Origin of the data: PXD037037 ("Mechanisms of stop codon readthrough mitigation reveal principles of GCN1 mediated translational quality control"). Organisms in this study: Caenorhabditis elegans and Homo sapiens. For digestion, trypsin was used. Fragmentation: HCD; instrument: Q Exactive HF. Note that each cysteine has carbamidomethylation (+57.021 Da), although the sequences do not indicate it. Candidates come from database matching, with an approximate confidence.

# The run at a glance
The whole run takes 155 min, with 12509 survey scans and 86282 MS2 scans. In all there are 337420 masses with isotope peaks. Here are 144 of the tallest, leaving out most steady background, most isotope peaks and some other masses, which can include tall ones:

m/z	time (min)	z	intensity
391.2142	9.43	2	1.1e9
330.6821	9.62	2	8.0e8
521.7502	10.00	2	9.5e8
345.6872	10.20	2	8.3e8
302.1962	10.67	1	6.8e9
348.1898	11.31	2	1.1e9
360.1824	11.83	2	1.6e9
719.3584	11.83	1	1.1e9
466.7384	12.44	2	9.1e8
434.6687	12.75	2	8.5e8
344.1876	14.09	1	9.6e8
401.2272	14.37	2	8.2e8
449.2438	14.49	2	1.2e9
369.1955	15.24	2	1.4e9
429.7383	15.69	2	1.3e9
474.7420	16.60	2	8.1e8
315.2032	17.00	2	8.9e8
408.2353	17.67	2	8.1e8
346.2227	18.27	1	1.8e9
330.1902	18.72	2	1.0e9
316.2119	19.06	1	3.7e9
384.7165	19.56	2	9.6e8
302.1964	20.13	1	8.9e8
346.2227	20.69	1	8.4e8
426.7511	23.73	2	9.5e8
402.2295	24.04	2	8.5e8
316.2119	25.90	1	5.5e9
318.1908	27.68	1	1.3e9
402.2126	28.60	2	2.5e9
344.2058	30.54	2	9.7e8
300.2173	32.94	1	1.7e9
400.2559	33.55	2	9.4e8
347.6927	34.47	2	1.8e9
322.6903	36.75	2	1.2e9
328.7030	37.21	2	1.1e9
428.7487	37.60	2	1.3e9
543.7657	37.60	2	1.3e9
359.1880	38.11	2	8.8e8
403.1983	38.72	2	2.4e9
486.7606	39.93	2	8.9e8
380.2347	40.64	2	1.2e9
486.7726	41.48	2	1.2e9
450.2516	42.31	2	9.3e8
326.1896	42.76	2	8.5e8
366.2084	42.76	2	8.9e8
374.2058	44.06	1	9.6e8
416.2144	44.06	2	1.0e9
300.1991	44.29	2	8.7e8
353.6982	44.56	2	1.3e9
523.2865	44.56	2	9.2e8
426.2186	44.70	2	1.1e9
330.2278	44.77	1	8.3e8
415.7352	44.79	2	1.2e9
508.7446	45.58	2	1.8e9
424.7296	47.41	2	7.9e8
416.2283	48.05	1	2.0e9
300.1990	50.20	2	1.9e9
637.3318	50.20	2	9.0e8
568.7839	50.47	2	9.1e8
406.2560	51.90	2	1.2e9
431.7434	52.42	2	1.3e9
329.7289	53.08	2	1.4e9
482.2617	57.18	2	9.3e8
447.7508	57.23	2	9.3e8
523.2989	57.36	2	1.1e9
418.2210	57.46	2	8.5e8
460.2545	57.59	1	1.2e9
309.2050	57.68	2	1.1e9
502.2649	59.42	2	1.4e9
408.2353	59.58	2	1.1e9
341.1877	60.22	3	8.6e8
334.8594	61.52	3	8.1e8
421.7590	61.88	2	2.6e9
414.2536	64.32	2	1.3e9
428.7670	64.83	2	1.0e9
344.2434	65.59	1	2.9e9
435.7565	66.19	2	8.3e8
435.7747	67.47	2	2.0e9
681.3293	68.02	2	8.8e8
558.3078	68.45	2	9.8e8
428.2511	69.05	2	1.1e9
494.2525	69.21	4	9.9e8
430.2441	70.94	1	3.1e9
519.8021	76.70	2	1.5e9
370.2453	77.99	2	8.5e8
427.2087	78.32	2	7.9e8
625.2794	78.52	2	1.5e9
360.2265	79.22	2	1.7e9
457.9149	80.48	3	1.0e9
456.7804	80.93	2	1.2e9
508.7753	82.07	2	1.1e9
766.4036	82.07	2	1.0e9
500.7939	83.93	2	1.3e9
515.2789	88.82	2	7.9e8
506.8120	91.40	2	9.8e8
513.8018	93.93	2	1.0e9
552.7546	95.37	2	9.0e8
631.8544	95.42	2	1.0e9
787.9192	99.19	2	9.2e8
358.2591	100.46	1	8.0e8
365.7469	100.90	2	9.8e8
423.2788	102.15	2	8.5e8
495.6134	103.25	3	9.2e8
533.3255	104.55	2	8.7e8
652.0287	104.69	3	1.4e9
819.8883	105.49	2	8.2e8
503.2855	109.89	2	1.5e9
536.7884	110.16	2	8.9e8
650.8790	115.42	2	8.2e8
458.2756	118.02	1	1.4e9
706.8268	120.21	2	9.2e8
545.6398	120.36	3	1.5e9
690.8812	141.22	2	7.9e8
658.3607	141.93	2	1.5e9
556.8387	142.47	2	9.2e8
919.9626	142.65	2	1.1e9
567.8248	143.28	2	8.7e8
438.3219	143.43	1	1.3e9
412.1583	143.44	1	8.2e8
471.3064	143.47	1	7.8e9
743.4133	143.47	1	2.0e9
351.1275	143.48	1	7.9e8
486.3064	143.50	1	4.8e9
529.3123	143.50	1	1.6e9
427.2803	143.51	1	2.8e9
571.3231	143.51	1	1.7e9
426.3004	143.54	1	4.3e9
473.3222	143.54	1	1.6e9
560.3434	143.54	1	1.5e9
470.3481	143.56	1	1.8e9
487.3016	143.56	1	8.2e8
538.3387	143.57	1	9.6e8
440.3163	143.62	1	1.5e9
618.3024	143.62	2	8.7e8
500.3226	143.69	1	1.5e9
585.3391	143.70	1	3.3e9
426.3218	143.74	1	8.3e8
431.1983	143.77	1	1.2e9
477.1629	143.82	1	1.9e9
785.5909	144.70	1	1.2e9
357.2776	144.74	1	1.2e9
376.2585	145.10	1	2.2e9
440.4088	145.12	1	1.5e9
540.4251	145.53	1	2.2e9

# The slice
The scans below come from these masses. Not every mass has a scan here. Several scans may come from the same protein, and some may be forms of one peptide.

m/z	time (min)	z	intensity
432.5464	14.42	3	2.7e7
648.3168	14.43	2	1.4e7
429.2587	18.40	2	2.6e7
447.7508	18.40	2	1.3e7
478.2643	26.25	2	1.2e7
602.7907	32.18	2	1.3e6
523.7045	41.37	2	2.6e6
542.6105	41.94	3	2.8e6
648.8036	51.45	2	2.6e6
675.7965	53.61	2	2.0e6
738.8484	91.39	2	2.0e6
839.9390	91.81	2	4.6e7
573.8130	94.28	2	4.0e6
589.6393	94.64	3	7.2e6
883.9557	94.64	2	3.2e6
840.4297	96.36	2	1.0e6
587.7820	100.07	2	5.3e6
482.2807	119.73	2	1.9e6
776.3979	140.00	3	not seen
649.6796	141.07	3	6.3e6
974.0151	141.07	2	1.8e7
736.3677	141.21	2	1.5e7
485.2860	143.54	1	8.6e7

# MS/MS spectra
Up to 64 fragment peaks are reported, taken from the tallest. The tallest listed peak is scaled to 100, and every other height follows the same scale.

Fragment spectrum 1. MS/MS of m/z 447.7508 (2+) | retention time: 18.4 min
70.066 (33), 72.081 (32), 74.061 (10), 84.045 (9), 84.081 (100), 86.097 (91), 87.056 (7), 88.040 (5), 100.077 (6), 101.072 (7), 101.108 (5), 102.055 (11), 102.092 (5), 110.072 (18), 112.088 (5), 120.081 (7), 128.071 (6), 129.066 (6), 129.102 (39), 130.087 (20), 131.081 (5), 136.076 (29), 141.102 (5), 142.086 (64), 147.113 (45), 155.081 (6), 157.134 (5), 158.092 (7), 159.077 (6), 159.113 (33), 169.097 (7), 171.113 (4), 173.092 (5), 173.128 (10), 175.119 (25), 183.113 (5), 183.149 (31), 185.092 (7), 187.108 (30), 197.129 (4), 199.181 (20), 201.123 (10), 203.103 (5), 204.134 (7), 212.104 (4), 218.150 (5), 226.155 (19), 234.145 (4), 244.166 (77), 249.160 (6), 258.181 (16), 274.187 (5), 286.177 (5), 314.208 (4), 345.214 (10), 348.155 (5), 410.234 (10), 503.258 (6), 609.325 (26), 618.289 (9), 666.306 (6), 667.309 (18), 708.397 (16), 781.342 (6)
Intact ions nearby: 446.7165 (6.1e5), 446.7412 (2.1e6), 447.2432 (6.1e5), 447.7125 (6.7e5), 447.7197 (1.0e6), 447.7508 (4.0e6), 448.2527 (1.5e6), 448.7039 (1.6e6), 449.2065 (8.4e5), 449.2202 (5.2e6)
Identified fragments:
147.11: y1+
609.33: y5+
708.40: y6+
187.11: b2+
286.18: b3+
129.10: y1-H2O+
130.09: y1-NH3+
169.10: b2-H2O+
159.11: a2+
258.18: a3+
72.08: V immonium
84.05: E-H2O immonium
84.08: K-NH3 immonium
86.10: L/I immonium
101.11: K immonium
102.06: E immonium
136.08: Y immonium
Leading candidate: SVVYGELK
Certainty: very low, 30%
Next best: something else (moderate, 70%)
From: Protein argonaute-2 (alg-5, Q9XVI3), if the peptide is right

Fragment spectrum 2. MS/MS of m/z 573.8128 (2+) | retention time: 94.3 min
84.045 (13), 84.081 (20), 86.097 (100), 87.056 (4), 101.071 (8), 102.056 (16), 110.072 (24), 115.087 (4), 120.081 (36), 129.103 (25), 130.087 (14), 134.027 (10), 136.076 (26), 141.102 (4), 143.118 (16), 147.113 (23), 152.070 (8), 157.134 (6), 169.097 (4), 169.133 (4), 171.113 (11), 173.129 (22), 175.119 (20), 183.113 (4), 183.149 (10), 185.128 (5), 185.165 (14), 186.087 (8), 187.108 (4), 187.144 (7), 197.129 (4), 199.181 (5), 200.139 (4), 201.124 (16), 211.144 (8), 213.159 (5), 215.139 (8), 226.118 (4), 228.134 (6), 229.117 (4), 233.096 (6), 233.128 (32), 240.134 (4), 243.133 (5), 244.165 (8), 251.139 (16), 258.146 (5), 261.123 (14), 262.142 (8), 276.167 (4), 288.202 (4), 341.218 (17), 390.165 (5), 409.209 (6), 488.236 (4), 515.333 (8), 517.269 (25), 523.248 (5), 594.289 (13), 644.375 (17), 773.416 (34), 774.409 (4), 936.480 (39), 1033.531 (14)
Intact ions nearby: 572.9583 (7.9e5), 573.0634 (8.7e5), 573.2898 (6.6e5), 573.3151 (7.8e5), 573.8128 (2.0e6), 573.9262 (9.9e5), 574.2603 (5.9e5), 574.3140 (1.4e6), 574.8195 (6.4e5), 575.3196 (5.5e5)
Identified fragments:
175.12: y1+
288.20: y2+
515.33: y4+
644.38: y5+
773.42: y6+
936.48: y7+
1033.53: y8+
517.27: y8++
211.14: b2+
183.15: a2+
341.22: int. LNI
390.17: int. PYE
84.05: E-H2O immonium
86.10: L/I immonium
87.06: N immonium
102.06: E immonium
136.08: Y immonium
Leading candidate: IPYEELNIR
Certainty: very high, 99%
From: E3 ubiquitin-protein transferase MAEA (maea-1, O18188)

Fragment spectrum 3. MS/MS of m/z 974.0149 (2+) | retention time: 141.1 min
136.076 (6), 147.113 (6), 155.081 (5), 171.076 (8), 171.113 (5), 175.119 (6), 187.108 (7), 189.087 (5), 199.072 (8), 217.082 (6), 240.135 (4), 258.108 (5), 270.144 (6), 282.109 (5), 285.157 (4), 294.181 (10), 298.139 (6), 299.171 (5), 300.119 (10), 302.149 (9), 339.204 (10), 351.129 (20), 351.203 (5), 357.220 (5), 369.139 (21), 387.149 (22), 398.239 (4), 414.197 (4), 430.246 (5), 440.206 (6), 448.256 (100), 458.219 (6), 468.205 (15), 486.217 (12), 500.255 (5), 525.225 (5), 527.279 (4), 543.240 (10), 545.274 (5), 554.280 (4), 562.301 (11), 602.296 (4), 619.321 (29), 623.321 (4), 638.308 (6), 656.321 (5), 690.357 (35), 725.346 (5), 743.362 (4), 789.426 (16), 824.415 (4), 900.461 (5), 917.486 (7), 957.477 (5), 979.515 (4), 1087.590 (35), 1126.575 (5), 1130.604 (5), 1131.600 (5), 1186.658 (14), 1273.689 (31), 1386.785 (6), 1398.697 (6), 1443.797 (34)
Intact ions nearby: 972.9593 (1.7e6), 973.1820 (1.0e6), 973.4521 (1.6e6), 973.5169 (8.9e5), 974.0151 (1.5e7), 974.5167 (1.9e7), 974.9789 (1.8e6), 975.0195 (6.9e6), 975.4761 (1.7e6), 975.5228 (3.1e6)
Identified fragments:
147.11: y1+
294.18: y2+
351.20: y3+
448.26: y4+
562.30: y5+
619.32: y6+
690.36: y7+
789.43: y8+
917.49: y9+
1087.59: y11+
1186.66: y12+
1273.69: y13+
1386.79: y14+
1443.80: y15+
217.08: b2+
430.25: y4-H2O+
545.27: y5-NH3+
602.30: y6-NH3+
900.46: y9-NH3+
957.48: y10-NH3+
199.07: b2-H2O+
300.12: b3-H2O+
387.15: b4-H2O+
486.22: b5-H2O+
543.24: b6-H2O+
656.32: b7-H2O+
743.36: b8-H2O+
189.09: a2+
155.08: int. PG
171.11: int. GL
187.11: int. SV
285.16: int. GQV
299.17: int. LGQ
302.15: int. PGF
398.24: int. VLGQ
Leading candidate: ESTSVGLSVLGQVAGNPGFK
Certainty: very high, 99%
From: Peptidase M16 N-terminal domain-containing protein (ucr-2.2, Q22370)

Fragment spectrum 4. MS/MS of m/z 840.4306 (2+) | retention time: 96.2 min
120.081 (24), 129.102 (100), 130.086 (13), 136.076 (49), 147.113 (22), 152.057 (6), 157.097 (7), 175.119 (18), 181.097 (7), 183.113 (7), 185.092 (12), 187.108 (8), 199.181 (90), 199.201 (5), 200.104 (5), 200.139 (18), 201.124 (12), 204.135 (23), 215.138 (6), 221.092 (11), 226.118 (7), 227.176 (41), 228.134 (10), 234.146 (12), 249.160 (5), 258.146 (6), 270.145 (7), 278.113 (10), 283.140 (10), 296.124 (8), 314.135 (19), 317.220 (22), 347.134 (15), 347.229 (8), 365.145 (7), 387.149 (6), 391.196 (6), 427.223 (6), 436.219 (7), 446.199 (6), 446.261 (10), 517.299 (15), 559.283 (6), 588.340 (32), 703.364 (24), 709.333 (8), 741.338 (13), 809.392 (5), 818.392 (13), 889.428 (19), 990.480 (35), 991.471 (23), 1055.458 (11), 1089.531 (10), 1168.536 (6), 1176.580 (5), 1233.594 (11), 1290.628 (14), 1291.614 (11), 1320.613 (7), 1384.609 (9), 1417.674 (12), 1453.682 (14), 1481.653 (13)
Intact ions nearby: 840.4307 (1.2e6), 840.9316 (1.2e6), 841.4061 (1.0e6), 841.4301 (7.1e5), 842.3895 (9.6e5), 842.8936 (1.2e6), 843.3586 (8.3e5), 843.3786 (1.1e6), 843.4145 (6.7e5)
Identified fragments:
147.11: y1+
204.14: y2+
317.22: y3+
446.26: y4+
517.30: y5+
588.34: y6+
703.36: y7+
818.39: y8+
889.43: y9+
990.48: y10+
1089.53: y11+
1176.58: y12+
1233.59: y13+
1290.63: y14+
1453.68: y15+
227.18: b2+
129.10: y1-H2O+
130.09: y1-NH3+
187.11: y2-NH3+
436.22: y9-H2O++
199.18: a2+
183.11: int. VT-H2O
201.12: int. VT
221.09: int. YG
278.11: int. YGG
365.15: int. YGGS
387.15: int. N[+0.9840]AAE
391.20: int. IYGG
136.08: Y immonium
Leading candidate: IIYGGSVTADN[+0.9840]AAELGK
Certainty: very high, 99%
From: Triosephosphate isomerase (tpi-1, Q10657)

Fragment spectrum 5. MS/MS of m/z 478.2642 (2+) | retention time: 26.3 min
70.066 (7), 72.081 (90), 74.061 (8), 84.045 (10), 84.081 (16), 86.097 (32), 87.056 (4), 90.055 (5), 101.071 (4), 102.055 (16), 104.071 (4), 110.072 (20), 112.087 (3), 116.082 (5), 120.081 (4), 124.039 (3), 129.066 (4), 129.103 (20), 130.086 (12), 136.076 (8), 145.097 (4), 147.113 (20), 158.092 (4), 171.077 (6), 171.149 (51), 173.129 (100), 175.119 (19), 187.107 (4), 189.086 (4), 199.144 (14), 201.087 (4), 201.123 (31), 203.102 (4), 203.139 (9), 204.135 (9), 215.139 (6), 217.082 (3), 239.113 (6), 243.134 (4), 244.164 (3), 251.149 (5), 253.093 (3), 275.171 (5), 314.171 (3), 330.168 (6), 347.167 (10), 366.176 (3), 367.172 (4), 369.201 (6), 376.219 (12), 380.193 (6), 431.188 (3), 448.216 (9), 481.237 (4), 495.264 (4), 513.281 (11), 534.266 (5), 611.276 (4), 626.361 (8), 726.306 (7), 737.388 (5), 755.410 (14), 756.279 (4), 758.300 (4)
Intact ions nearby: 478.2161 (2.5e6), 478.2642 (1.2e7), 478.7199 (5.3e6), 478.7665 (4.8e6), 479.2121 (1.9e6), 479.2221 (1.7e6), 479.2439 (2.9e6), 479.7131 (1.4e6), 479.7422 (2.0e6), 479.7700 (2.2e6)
Identified fragments:
147.11: y1+
204.14: y2+
275.17: y3+
376.22: y4+
513.28: y5+
626.36: y6+
755.41: y7+
201.12: b2+
330.17: b3+
129.10: y1-H2O+
130.09: y1-NH3+
187.11: y2-NH3+
495.26: y5-H2O+
737.39: y7-H2O+
369.20: y7-H2O++
173.13: a2+
101.07: int. AG-CO
129.07: int. AG
215.14: int. LE-CO
239.11: int. HT
243.13: int. LE
251.15: int. LH
367.17: int. HTAG
380.19: int. ELH
481.24: int. ELHT
74.06: T immonium
84.05: E-H2O immonium
84.08: K-NH3 immonium
86.10: L/I immonium
102.06: E immonium
110.07: H immonium
Leading candidate: SLELHTAGK
Certainty: very high, 99%
From: Major facilitator superfamily (MFS) profile domain-containing protein (mct-3, Q93896)

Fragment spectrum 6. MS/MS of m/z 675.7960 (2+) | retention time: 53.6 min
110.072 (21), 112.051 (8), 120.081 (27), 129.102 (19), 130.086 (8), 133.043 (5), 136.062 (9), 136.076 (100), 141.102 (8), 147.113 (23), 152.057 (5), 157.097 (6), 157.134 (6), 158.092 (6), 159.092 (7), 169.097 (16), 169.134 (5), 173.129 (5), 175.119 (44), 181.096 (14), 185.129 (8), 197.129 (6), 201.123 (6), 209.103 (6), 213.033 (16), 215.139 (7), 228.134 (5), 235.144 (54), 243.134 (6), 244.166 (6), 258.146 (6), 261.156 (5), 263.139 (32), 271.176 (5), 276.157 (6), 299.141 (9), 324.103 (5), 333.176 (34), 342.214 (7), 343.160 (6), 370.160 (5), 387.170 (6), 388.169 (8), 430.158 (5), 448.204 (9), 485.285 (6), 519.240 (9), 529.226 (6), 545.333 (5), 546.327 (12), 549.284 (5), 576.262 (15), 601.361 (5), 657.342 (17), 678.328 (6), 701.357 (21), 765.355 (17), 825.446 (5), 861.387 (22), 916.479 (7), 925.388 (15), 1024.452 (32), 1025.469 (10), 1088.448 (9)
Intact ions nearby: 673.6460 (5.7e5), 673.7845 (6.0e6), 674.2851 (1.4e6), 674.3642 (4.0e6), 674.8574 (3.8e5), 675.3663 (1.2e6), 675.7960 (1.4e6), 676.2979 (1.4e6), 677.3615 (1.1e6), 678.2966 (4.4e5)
Identified fragments:
175.12: y1+
549.28: y4+
678.33: y5+
765.36: y6+
925.39: y7+
1088.45: y8+
263.14: b2+
158.09: y1-NH3+
485.29: y4-CH4SO+
701.36: y6-CH4SO+
861.39: y7-CH4SO+
1024.45: y8-CH4SO+
235.14: a2+
133.04: C(cam) immonium
136.08: Y immonium
Leading candidate: VYYCSENLM[+15.9949]R
Certainty: very high, 99%
From: 60S ribosome subunit biogenesis protein NIP7 homolog (C43E11.9, P91154)

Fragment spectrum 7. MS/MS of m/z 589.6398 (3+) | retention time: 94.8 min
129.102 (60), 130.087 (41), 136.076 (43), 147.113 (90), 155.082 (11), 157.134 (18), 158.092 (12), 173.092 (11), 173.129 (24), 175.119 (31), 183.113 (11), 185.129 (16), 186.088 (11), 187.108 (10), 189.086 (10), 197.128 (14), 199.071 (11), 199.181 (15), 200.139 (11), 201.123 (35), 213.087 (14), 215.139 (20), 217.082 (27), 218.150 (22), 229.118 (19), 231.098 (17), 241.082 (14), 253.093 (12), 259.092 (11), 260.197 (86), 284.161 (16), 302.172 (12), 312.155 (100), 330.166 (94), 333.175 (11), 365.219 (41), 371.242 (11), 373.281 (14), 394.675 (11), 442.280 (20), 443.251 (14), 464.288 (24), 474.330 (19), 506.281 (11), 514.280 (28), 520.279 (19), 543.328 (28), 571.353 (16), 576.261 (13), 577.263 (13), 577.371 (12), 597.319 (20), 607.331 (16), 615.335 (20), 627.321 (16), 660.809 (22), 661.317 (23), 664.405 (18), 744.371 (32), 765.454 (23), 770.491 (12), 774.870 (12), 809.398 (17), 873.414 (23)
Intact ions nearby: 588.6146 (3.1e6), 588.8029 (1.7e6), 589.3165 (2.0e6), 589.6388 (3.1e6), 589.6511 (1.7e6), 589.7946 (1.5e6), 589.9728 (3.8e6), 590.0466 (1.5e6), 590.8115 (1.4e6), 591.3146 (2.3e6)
Identified fragments:
147.11: y1+
218.15: y2+
365.22: y3+
183.11: y3++
464.29: y4+
577.37: y5+
664.41: y6+
765.45: y7+
627.32: y11++
514.28: b4+
615.34: b5+
744.37: b6+
873.41: b7+
129.10: y1-H2O+
130.09: y1-NH3+
200.14: y2-H2O+
201.12: y2-NH3+
597.32: b5-H2O+
284.16: int. TSL-H2O
302.17: int. TSL
Leading candidate: M[+15.9949]RPLTEEETSLVFAK
Certainty: very high, 99%
From: 60S ribosome subunit biogenesis protein NIP7 homolog (C43E11.9, P91154)

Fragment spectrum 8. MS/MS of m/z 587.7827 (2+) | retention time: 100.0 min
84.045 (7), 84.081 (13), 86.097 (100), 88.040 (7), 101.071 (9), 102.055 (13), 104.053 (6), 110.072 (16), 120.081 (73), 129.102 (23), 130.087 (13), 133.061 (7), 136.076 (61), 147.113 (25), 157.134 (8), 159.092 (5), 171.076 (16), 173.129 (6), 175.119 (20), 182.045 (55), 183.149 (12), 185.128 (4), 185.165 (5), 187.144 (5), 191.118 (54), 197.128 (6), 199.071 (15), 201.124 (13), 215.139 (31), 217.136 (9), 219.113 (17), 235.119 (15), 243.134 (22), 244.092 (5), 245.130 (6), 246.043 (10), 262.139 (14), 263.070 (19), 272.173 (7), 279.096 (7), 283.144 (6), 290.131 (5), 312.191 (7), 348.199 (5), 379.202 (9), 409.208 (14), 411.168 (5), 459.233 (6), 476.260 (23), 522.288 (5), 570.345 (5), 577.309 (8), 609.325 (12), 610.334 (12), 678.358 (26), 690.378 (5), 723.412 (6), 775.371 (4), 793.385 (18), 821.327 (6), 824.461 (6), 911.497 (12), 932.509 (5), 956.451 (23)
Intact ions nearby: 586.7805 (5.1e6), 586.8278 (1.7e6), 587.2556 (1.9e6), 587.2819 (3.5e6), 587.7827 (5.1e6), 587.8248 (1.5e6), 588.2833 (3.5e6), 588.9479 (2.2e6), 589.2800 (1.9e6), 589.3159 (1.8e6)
Identified fragments:
175.12: y1+
476.26: y4+
577.31: y5+
678.36: y6+
793.39: y7+
956.45: y8+
219.11: b2+
459.23: y4-NH3+
775.37: y7-H2O+
191.12: a2+
88.04: D immonium
120.08: F immonium
136.08: Y immonium
Leading candidate: AFYDTTPFGR
Certainty: very high, 99%
From: Multidrug resistance-associated protein 1 (mrp-4, G5EFP3)

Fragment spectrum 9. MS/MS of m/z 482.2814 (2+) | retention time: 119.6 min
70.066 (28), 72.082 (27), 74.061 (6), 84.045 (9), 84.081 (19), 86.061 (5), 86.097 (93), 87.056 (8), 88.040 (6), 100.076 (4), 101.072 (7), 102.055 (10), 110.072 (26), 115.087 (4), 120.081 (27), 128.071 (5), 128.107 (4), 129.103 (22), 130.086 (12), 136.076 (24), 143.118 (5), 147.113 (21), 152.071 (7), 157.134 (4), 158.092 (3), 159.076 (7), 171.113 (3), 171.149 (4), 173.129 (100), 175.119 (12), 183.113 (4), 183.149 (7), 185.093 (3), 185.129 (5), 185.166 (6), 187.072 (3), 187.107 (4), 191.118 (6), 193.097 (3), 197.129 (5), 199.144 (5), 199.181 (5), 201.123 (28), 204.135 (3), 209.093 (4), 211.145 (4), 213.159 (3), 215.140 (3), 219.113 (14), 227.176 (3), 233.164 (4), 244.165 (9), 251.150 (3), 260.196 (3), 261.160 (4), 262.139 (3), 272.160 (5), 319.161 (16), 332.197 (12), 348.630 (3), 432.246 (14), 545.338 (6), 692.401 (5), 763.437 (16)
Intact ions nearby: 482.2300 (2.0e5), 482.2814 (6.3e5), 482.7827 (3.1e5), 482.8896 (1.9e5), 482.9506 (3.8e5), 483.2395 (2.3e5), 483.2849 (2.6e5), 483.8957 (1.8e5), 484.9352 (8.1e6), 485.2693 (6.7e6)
Identified fragments:
147.11: y1+
262.14: y2+
319.16: y3+
432.25: y4+
692.40: y6+
763.44: y7+
201.12: b2+
272.16: b3+
129.10: y1-H2O+
130.09: y1-NH3+
183.11: b2-H2O+
173.13: a2+
244.17: a3+
143.12: int. LG-CO
157.13: int. IA-CO
171.11: int. LG
185.13: int. IA
191.12: int. AF-CO
199.18: int. LL-CO
219.11: int. AF
227.18: int. LL
233.16: int. FL-CO
261.16: int. FL
332.20: int. IAF
84.08: K-NH3 immonium
86.10: L/I immonium
88.04: D immonium
120.08: F immonium
Leading candidate: SIAFLLGDK
Certainty: very high, 99%
From: Cytosolic Fe-S cluster assembly factor NUBP1 homolog (nubp-1, Q93459)

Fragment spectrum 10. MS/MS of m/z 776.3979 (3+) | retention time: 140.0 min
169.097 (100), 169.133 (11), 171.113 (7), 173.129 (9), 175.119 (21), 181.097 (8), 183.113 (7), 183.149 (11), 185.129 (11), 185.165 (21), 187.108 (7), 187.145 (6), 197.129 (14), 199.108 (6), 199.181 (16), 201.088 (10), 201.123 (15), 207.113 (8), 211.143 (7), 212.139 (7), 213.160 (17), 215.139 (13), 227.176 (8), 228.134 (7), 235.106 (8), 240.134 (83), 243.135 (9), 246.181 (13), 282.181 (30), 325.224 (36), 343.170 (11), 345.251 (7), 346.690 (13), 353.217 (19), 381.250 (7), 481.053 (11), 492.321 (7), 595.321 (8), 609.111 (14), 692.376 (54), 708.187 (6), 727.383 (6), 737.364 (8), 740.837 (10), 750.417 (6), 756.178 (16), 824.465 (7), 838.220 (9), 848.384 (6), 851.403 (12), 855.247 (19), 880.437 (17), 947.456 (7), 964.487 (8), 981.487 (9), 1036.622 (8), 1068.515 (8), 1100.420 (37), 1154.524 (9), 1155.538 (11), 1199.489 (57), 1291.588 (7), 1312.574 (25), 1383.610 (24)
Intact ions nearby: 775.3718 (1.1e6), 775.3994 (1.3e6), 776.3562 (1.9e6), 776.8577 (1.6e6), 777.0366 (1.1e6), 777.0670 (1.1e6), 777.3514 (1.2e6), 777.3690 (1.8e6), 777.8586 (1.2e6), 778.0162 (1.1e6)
Identified fragments:
175.12: y1+
750.42: y6+
1154.52: y9+
1291.59: y10+
343.17: b3+
824.47: b8+
1036.62: b10+
1068.52: b19-NH3++
Leading candidate: RADPTALVVLHQ[+0.9840]CDLGEYLR
Certainty: very low, 35%
Next best: something else (moderate, 65%)
From: 60S ribosome subunit biogenesis protein NIP7 homolog (C43E11.9, P91154), if the peptide is right

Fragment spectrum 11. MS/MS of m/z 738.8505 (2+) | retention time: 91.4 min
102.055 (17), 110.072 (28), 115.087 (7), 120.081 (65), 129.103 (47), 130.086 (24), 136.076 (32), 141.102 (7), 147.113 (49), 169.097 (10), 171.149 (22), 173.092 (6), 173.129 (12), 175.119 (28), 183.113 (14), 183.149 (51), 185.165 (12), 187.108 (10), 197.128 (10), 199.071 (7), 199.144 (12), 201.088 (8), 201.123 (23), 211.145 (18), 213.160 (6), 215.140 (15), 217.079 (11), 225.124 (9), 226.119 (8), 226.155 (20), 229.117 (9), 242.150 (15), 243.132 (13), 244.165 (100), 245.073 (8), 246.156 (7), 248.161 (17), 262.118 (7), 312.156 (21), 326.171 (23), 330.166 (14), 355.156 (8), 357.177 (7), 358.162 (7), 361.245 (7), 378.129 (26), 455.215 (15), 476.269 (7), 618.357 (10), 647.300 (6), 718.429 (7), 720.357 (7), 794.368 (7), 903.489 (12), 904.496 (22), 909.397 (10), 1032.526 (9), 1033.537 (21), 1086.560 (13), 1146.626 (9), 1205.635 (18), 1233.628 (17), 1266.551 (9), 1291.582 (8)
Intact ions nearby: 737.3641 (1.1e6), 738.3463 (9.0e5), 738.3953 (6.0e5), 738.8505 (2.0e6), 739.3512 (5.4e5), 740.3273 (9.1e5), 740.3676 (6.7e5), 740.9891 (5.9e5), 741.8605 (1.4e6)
Identified fragments:
147.11: y1+
244.17: y2+
647.30: y6+
794.37: y7+
909.40: y8+
1266.55: y11+
211.15: b2+
326.17: b3+
455.22: b4+
129.10: y1-H2O+
130.09: y1-NH3+
226.16: y2-H2O+
183.15: a2+
358.16: int. LDE
102.06: E immonium
120.08: F immonium
Leading candidate: PLDEIDFSNSDPK
Certainty: very high, 99%
From: Uridine diphosphate glucose pyrophosphatase NUDT14 (C50F4.16, Q95ZW9)

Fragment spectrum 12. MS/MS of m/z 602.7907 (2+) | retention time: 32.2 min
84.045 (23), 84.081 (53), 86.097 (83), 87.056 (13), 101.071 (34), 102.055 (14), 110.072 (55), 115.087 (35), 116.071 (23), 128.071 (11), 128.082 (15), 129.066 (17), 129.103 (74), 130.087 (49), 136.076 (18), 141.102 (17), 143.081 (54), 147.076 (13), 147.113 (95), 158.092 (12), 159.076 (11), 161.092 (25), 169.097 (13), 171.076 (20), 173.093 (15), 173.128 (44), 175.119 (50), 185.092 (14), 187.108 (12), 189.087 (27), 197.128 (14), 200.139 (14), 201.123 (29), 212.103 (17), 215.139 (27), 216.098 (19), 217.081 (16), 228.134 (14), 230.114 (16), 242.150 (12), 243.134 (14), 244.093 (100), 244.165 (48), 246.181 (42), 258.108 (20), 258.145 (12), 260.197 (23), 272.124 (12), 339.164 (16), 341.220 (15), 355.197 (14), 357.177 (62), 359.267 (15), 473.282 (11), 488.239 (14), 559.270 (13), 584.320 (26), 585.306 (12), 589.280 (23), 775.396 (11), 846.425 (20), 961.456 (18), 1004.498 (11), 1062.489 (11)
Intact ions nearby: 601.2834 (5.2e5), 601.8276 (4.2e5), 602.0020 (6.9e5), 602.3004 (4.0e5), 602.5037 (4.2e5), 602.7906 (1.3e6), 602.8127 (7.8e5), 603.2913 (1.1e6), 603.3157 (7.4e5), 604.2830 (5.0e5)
Identified fragments:
147.11: y1+
244.17: y2+
488.24: y4+
589.28: y5+
846.43: y8+
961.46: y9+
1062.49: y10+
143.08: b2+
129.10: y1-H2O+
130.09: y1-NH3+
355.20: y3-H2O+
115.09: a2+
258.15: int. GSI
84.05: E-H2O immonium
84.08: K-NH3 immonium
86.10: L/I immonium
102.06: E immonium
Leading candidate: AATDGSITDEPK
Certainty: very high, 99%
From: MYND-type domain-containing protein (pdcd-2, Q21826)

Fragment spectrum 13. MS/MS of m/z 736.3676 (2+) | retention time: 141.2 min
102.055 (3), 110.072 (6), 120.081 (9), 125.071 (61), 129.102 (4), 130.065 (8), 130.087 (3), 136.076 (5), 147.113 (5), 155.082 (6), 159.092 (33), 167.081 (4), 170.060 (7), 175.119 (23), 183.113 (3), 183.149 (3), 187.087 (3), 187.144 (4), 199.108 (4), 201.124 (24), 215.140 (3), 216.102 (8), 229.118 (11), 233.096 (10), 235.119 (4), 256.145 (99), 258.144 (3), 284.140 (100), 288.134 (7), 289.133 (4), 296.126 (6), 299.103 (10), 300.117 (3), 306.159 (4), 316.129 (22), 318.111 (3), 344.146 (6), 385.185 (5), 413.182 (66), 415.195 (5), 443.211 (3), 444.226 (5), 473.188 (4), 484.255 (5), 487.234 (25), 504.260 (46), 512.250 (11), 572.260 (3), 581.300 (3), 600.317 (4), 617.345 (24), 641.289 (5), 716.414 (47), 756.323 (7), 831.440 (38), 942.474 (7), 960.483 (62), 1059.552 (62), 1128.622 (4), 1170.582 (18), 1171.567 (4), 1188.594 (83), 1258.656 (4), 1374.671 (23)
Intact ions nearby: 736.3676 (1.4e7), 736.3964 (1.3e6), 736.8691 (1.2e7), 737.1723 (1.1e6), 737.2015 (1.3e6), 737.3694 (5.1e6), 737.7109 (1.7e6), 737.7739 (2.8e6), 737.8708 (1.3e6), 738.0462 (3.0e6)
Identified fragments:
175.12: y1+
306.16: y2+
504.26: y4+
617.35: y5+
716.41: y6+
831.44: y7+
960.48: y8+
1059.55: y9+
1188.59: y10+
1374.67: y11+
284.14: b2+
413.18: b3+
512.25: b4+
641.29: b5+
756.32: b6+
289.13: y2-NH3+
487.23: y4-NH3+
600.32: y5-NH3+
942.47: y8-H2O+
1170.58: y10-H2O+
1171.57: y10-NH3+
256.15: a2+
385.19: a3+
484.26: a4+
199.11: int. PT
201.12: int. EV-CO
229.12: int. EV
233.10: int. TM
288.13: int. WE-CO
316.13: int. WE
344.15: int. VED
415.20: int. WEV
443.21: int. VEDV
473.19: int. EVED
102.06: E immonium
159.09: W immonium
Leading candidate: PWEVEDVLPTMR
Certainty: very high, 99%
From: Peptidase M16 N-terminal domain-containing protein (ucr-2.2, Q22370)

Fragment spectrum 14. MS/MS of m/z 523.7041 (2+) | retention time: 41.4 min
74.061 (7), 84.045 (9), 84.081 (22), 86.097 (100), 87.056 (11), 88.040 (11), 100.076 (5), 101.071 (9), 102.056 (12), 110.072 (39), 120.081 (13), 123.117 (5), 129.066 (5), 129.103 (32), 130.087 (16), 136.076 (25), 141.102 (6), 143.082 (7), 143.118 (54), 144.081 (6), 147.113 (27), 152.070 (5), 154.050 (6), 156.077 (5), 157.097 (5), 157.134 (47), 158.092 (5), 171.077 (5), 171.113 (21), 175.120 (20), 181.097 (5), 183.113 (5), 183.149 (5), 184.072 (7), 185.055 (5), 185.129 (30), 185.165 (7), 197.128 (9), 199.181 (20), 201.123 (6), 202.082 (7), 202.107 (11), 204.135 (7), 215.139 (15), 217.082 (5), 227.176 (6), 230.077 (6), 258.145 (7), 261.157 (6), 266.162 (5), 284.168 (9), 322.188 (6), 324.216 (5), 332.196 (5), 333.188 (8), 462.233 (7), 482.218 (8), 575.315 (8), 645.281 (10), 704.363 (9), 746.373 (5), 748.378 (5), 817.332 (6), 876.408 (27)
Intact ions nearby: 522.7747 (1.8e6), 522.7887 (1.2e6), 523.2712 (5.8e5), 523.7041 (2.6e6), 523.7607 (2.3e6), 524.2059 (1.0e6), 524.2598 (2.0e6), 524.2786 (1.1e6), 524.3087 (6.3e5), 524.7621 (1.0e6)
Identified fragments:
175.12: y1+
322.19: y2+
482.22: y3+
645.28: y4+
817.33: y6+
230.08: b2+
158.09: y1-NH3+
87.06: a1+
202.08: a2+
88.04: D immonium
120.08: F immonium
136.08: Y immonium
Leading candidate: NDGDYCFR
Certainty: high, 90%
From: 60S ribosome subunit biogenesis protein NIP7 homolog (C43E11.9, P91154)
Likely also present: AVGDELETGR (2+, m/z 523.76): b2+ 171.11, y3+ 333.19, y4+ 462.23, y5+ 575.32, y6+ 704.36, y8+ 876.41

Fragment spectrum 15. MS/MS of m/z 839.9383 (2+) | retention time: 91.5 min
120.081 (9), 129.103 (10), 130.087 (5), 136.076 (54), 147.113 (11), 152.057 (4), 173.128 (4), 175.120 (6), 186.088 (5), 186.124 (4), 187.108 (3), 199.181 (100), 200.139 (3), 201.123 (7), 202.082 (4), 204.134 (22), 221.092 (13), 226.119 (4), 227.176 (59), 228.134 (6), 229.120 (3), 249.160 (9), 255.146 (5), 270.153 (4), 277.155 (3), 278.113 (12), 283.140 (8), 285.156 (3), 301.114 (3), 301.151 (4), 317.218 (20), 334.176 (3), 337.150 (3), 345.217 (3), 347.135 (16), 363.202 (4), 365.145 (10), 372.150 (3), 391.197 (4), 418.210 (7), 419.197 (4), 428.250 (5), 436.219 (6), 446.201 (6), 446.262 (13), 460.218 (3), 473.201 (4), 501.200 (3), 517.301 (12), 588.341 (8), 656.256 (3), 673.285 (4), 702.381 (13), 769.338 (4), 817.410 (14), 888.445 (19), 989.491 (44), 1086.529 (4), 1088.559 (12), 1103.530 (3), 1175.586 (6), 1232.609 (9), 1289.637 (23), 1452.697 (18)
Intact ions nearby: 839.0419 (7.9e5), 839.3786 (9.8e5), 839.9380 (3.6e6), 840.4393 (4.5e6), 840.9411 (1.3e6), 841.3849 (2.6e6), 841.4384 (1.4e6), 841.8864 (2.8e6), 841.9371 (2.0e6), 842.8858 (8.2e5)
Compared with scan 4, the neutral mass is about 0.98 Da lighter. The peaks in common include that scan's b2+, y1+, y2+, y3+, y4+, y5+ and y6+. Shifted by that mass: scan 4's y7+ to 702.38, y8+ to 817.41, y9+ to 888.45, y10+ to 989.49, y11+ to 1088.56.
Identified fragments:
147.11: y1+
204.13: y2+
317.22: y3+
446.26: y4+
517.30: y5+
588.34: y6+
702.38: y7+
817.41: y8+
888.45: y9+
989.49: y10+
1088.56: y11+
1175.59: y12+
1232.61: y13+
1289.64: y14+
1452.70: y15+
227.18: b2+
129.10: y1-H2O+
130.09: y1-NH3+
186.12: y2-H2O+
187.11: y2-NH3+
428.25: y4-H2O+
199.18: a2+
173.13: int. VT-CO
186.09: int. NA
201.12: int. VT
202.08: int. GGS
221.09: int. YG
249.16: int. IY-CO
277.16: int. IY
278.11: int. YGG
301.11: int. ADN
301.15: int. GGSV
334.18: int. IYG
365.15: int. YGGS
372.15: int. ADNA
391.20: int. IYGG
136.08: Y immonium
Leading candidate: IIYGGSVTADNAAELGK
Certainty: very high, 99%
From: Triosephosphate isomerase (tpi-1, Q10657)

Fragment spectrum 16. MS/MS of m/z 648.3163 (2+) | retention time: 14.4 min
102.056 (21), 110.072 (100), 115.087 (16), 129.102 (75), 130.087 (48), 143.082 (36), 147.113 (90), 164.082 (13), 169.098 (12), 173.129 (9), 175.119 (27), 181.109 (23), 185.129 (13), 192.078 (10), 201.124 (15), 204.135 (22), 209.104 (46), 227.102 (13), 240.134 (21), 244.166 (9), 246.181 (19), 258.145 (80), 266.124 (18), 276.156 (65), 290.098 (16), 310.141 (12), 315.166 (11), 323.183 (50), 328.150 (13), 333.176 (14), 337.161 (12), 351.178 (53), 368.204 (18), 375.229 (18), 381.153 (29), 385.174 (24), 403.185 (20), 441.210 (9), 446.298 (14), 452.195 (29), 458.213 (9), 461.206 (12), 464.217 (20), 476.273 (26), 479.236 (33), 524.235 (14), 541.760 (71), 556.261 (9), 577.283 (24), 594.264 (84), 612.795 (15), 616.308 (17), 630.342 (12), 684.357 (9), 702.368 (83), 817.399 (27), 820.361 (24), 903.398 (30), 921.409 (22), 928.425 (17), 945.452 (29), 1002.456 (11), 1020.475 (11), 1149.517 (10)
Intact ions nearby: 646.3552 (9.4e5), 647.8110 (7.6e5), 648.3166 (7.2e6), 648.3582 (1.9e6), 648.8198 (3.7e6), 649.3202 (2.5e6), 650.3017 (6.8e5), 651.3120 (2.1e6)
Identified fragments:
147.11: y1+
276.16: y2+
476.27: y4+
702.37: y6+
817.40: y7+
945.45: y8+
541.76: y9++
577.28: y10++
612.80: y11++
143.08: b2+
351.18: b4+
479.24: b5+
594.26: b6+
820.36: b8+
921.41: b9+
461.21: b9++
1020.48: b10+
1149.52: b11+
129.10: y1-H2O+
130.09: y1-NH3+
258.15: y2-H2O+
684.36: y6-H2O+
928.43: y8-NH3+
903.40: b9-H2O+
115.09: a2+
323.18: a4+
173.13: int. TV-CO
181.11: int. AH-CO
201.12: int. TV
209.10: int. AH
227.10: int. PE
266.12: int. HQ
310.14: int. PET-H2O
328.15: int. PET
337.16: int. AHQ
381.15: int. HQD
556.26: int. PETVE
102.06: E immonium
110.07: H immonium
Leading candidate: AAAHQDPETVEK
Certainty: very high, 99%
From: Major facilitator superfamily (MFS) profile domain-containing protein (mct-3, Q93896)

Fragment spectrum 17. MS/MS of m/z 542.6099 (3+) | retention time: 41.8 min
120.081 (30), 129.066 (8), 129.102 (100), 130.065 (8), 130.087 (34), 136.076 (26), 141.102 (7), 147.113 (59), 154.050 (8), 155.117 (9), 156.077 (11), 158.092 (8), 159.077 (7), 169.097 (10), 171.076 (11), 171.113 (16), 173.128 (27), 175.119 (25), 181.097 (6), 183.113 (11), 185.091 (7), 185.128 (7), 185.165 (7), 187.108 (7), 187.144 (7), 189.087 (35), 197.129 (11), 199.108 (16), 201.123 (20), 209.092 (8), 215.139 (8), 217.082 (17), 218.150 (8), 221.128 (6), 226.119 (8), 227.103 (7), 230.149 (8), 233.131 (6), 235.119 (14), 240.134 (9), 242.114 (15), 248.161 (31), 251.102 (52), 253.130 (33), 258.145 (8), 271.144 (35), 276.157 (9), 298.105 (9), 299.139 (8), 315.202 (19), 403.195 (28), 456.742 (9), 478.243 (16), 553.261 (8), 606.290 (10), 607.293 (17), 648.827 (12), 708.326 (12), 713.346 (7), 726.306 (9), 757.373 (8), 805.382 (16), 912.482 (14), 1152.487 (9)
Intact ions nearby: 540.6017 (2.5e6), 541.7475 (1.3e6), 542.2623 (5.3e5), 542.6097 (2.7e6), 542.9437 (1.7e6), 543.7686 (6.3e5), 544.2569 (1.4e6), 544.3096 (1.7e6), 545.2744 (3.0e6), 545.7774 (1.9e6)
Identified fragments:
147.11: y1+
248.16: y2+
912.48: y8+
456.74: y8++
648.83: y13++
713.35: y14++
201.12: b2+
129.10: y1-H2O+
130.09: y1-NH3+
230.15: y2-H2O+
183.11: b2-H2O+
173.13: a2+
Leading candidate: ISEGGGNVHEGEVITK
Certainty: high, 90%
From: Uridine diphosphate glucose pyrophosphatase NUDT14 (C50F4.16, Q95ZW9)

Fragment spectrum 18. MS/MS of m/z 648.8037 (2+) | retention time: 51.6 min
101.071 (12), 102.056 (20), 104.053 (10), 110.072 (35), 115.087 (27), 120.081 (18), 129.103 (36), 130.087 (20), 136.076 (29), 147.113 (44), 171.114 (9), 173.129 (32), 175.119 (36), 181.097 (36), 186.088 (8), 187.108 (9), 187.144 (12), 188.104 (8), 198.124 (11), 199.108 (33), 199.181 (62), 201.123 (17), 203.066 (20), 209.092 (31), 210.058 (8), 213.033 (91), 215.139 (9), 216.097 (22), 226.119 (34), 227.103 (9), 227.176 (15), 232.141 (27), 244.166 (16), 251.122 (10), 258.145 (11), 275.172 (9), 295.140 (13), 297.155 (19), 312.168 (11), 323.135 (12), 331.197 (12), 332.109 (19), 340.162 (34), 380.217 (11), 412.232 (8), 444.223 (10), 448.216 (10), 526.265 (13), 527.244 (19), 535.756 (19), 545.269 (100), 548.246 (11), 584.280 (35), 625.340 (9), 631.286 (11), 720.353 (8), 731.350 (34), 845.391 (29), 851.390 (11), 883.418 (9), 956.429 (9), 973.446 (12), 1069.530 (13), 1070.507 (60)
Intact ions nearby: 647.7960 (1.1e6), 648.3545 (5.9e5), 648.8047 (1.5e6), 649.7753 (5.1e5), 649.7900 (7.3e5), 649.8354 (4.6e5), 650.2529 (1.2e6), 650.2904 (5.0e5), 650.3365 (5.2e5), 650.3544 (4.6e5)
Identified fragments:
175.12: y1+
232.14: y2+
448.22: y4+
545.27: y5+
731.35: y6+
845.39: y7+
973.45: y8+
1070.51: y9+
535.76: y9++
584.28: y10++
227.10: b2+
956.43: y8-NH3+
527.24: y9-NH3++
209.09: b2-H2O+
548.25: b5-H2O+
102.06: a1+
199.11: a2+
340.16: int. PQN
101.07: Q immonium
Leading candidate: EPPQNWPSEGR
Certainty: very high, 99%
From: Multidrug resistance-associated protein 1 (mrp-4, G5EFP3)

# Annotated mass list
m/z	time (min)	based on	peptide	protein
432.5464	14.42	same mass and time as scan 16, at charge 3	AAAHQDPETVEK	mct-3
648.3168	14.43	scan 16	AAAHQDPETVEK	mct-3
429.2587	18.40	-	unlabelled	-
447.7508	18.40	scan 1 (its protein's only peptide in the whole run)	SVVYGELK (only a guess)	alg-5, if the peptide is right (rests on one peptide)
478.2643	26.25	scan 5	SLELHTAGK	mct-3
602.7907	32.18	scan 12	AATDGSITDEPK	pdcd-2
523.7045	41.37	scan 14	NDGDYCFR	C43E11.9
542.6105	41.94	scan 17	ISEGGGNVHEGEVITK	C50F4.16
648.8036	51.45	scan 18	EPPQNWPSEGR	mrp-4
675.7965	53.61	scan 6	VYYCSENLM[+15.9949]R	C43E11.9
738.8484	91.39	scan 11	PLDEIDFSNSDPK	C50F4.16
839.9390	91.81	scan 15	IIYGGSVTADNAAELGK	tpi-1
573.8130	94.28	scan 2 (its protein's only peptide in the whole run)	IPYEELNIR	maea-1 (rests on one peptide)
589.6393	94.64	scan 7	M[+15.9949]RPLTEEETSLVFAK	C43E11.9
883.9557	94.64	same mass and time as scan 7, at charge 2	M[+15.9949]RPLTEEETSLVFAK	C43E11.9
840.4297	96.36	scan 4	IIYGGSVTADN[+0.9840]AAELGK	tpi-1
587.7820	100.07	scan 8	AFYDTTPFGR	mrp-4
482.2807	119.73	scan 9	SIAFLLGDK	nubp-1
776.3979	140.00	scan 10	RADPTALVVLHQ[+0.9840]CDLGEYLR (only a guess)	C43E11.9, if the peptide is right
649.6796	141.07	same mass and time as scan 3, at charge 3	ESTSVGLSVLGQVAGNPGFK	ucr-2.2
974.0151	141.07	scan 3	ESTSVGLSVLGQVAGNPGFK	ucr-2.2
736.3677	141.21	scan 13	PWEVEDVLPTMR	ucr-2.2
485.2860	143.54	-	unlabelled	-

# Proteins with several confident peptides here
- Scans 3 and 13: 2 peptides of Peptidase M16 N-terminal domain-containing protein (ucr-2.2, Q22370). These scans cover residues 112-143 of its 422 residues.
- Scans 5 and 16: 2 peptides of Major facilitator superfamily (MFS) profile domain-containing protein (mct-3, Q93896). These scans cover residues 12-23 and 261-269 of its 596 residues.
- Scans 6, 7 and 14: 3 peptides of 60S ribosome subunit biogenesis protein NIP7 homolog (C43E11.9, P91154). These scans cover residues 1-15, 31-38 and 44-53 of its 180 residues. Scan 10 may belong here too.
- Scans 8 and 18: 2 peptides of Multidrug resistance-associated protein 1 (mrp-4, G5EFP3). These scans cover residues 1102-1111 and 1323-1333 of its 1573 residues.
- Scans 11 and 17: 2 peptides of Uridine diphosphate glucose pyrophosphatase NUDT14 (C50F4.16, Q95ZW9). These scans cover residues 164-179 and 321-333 of its 450 residues.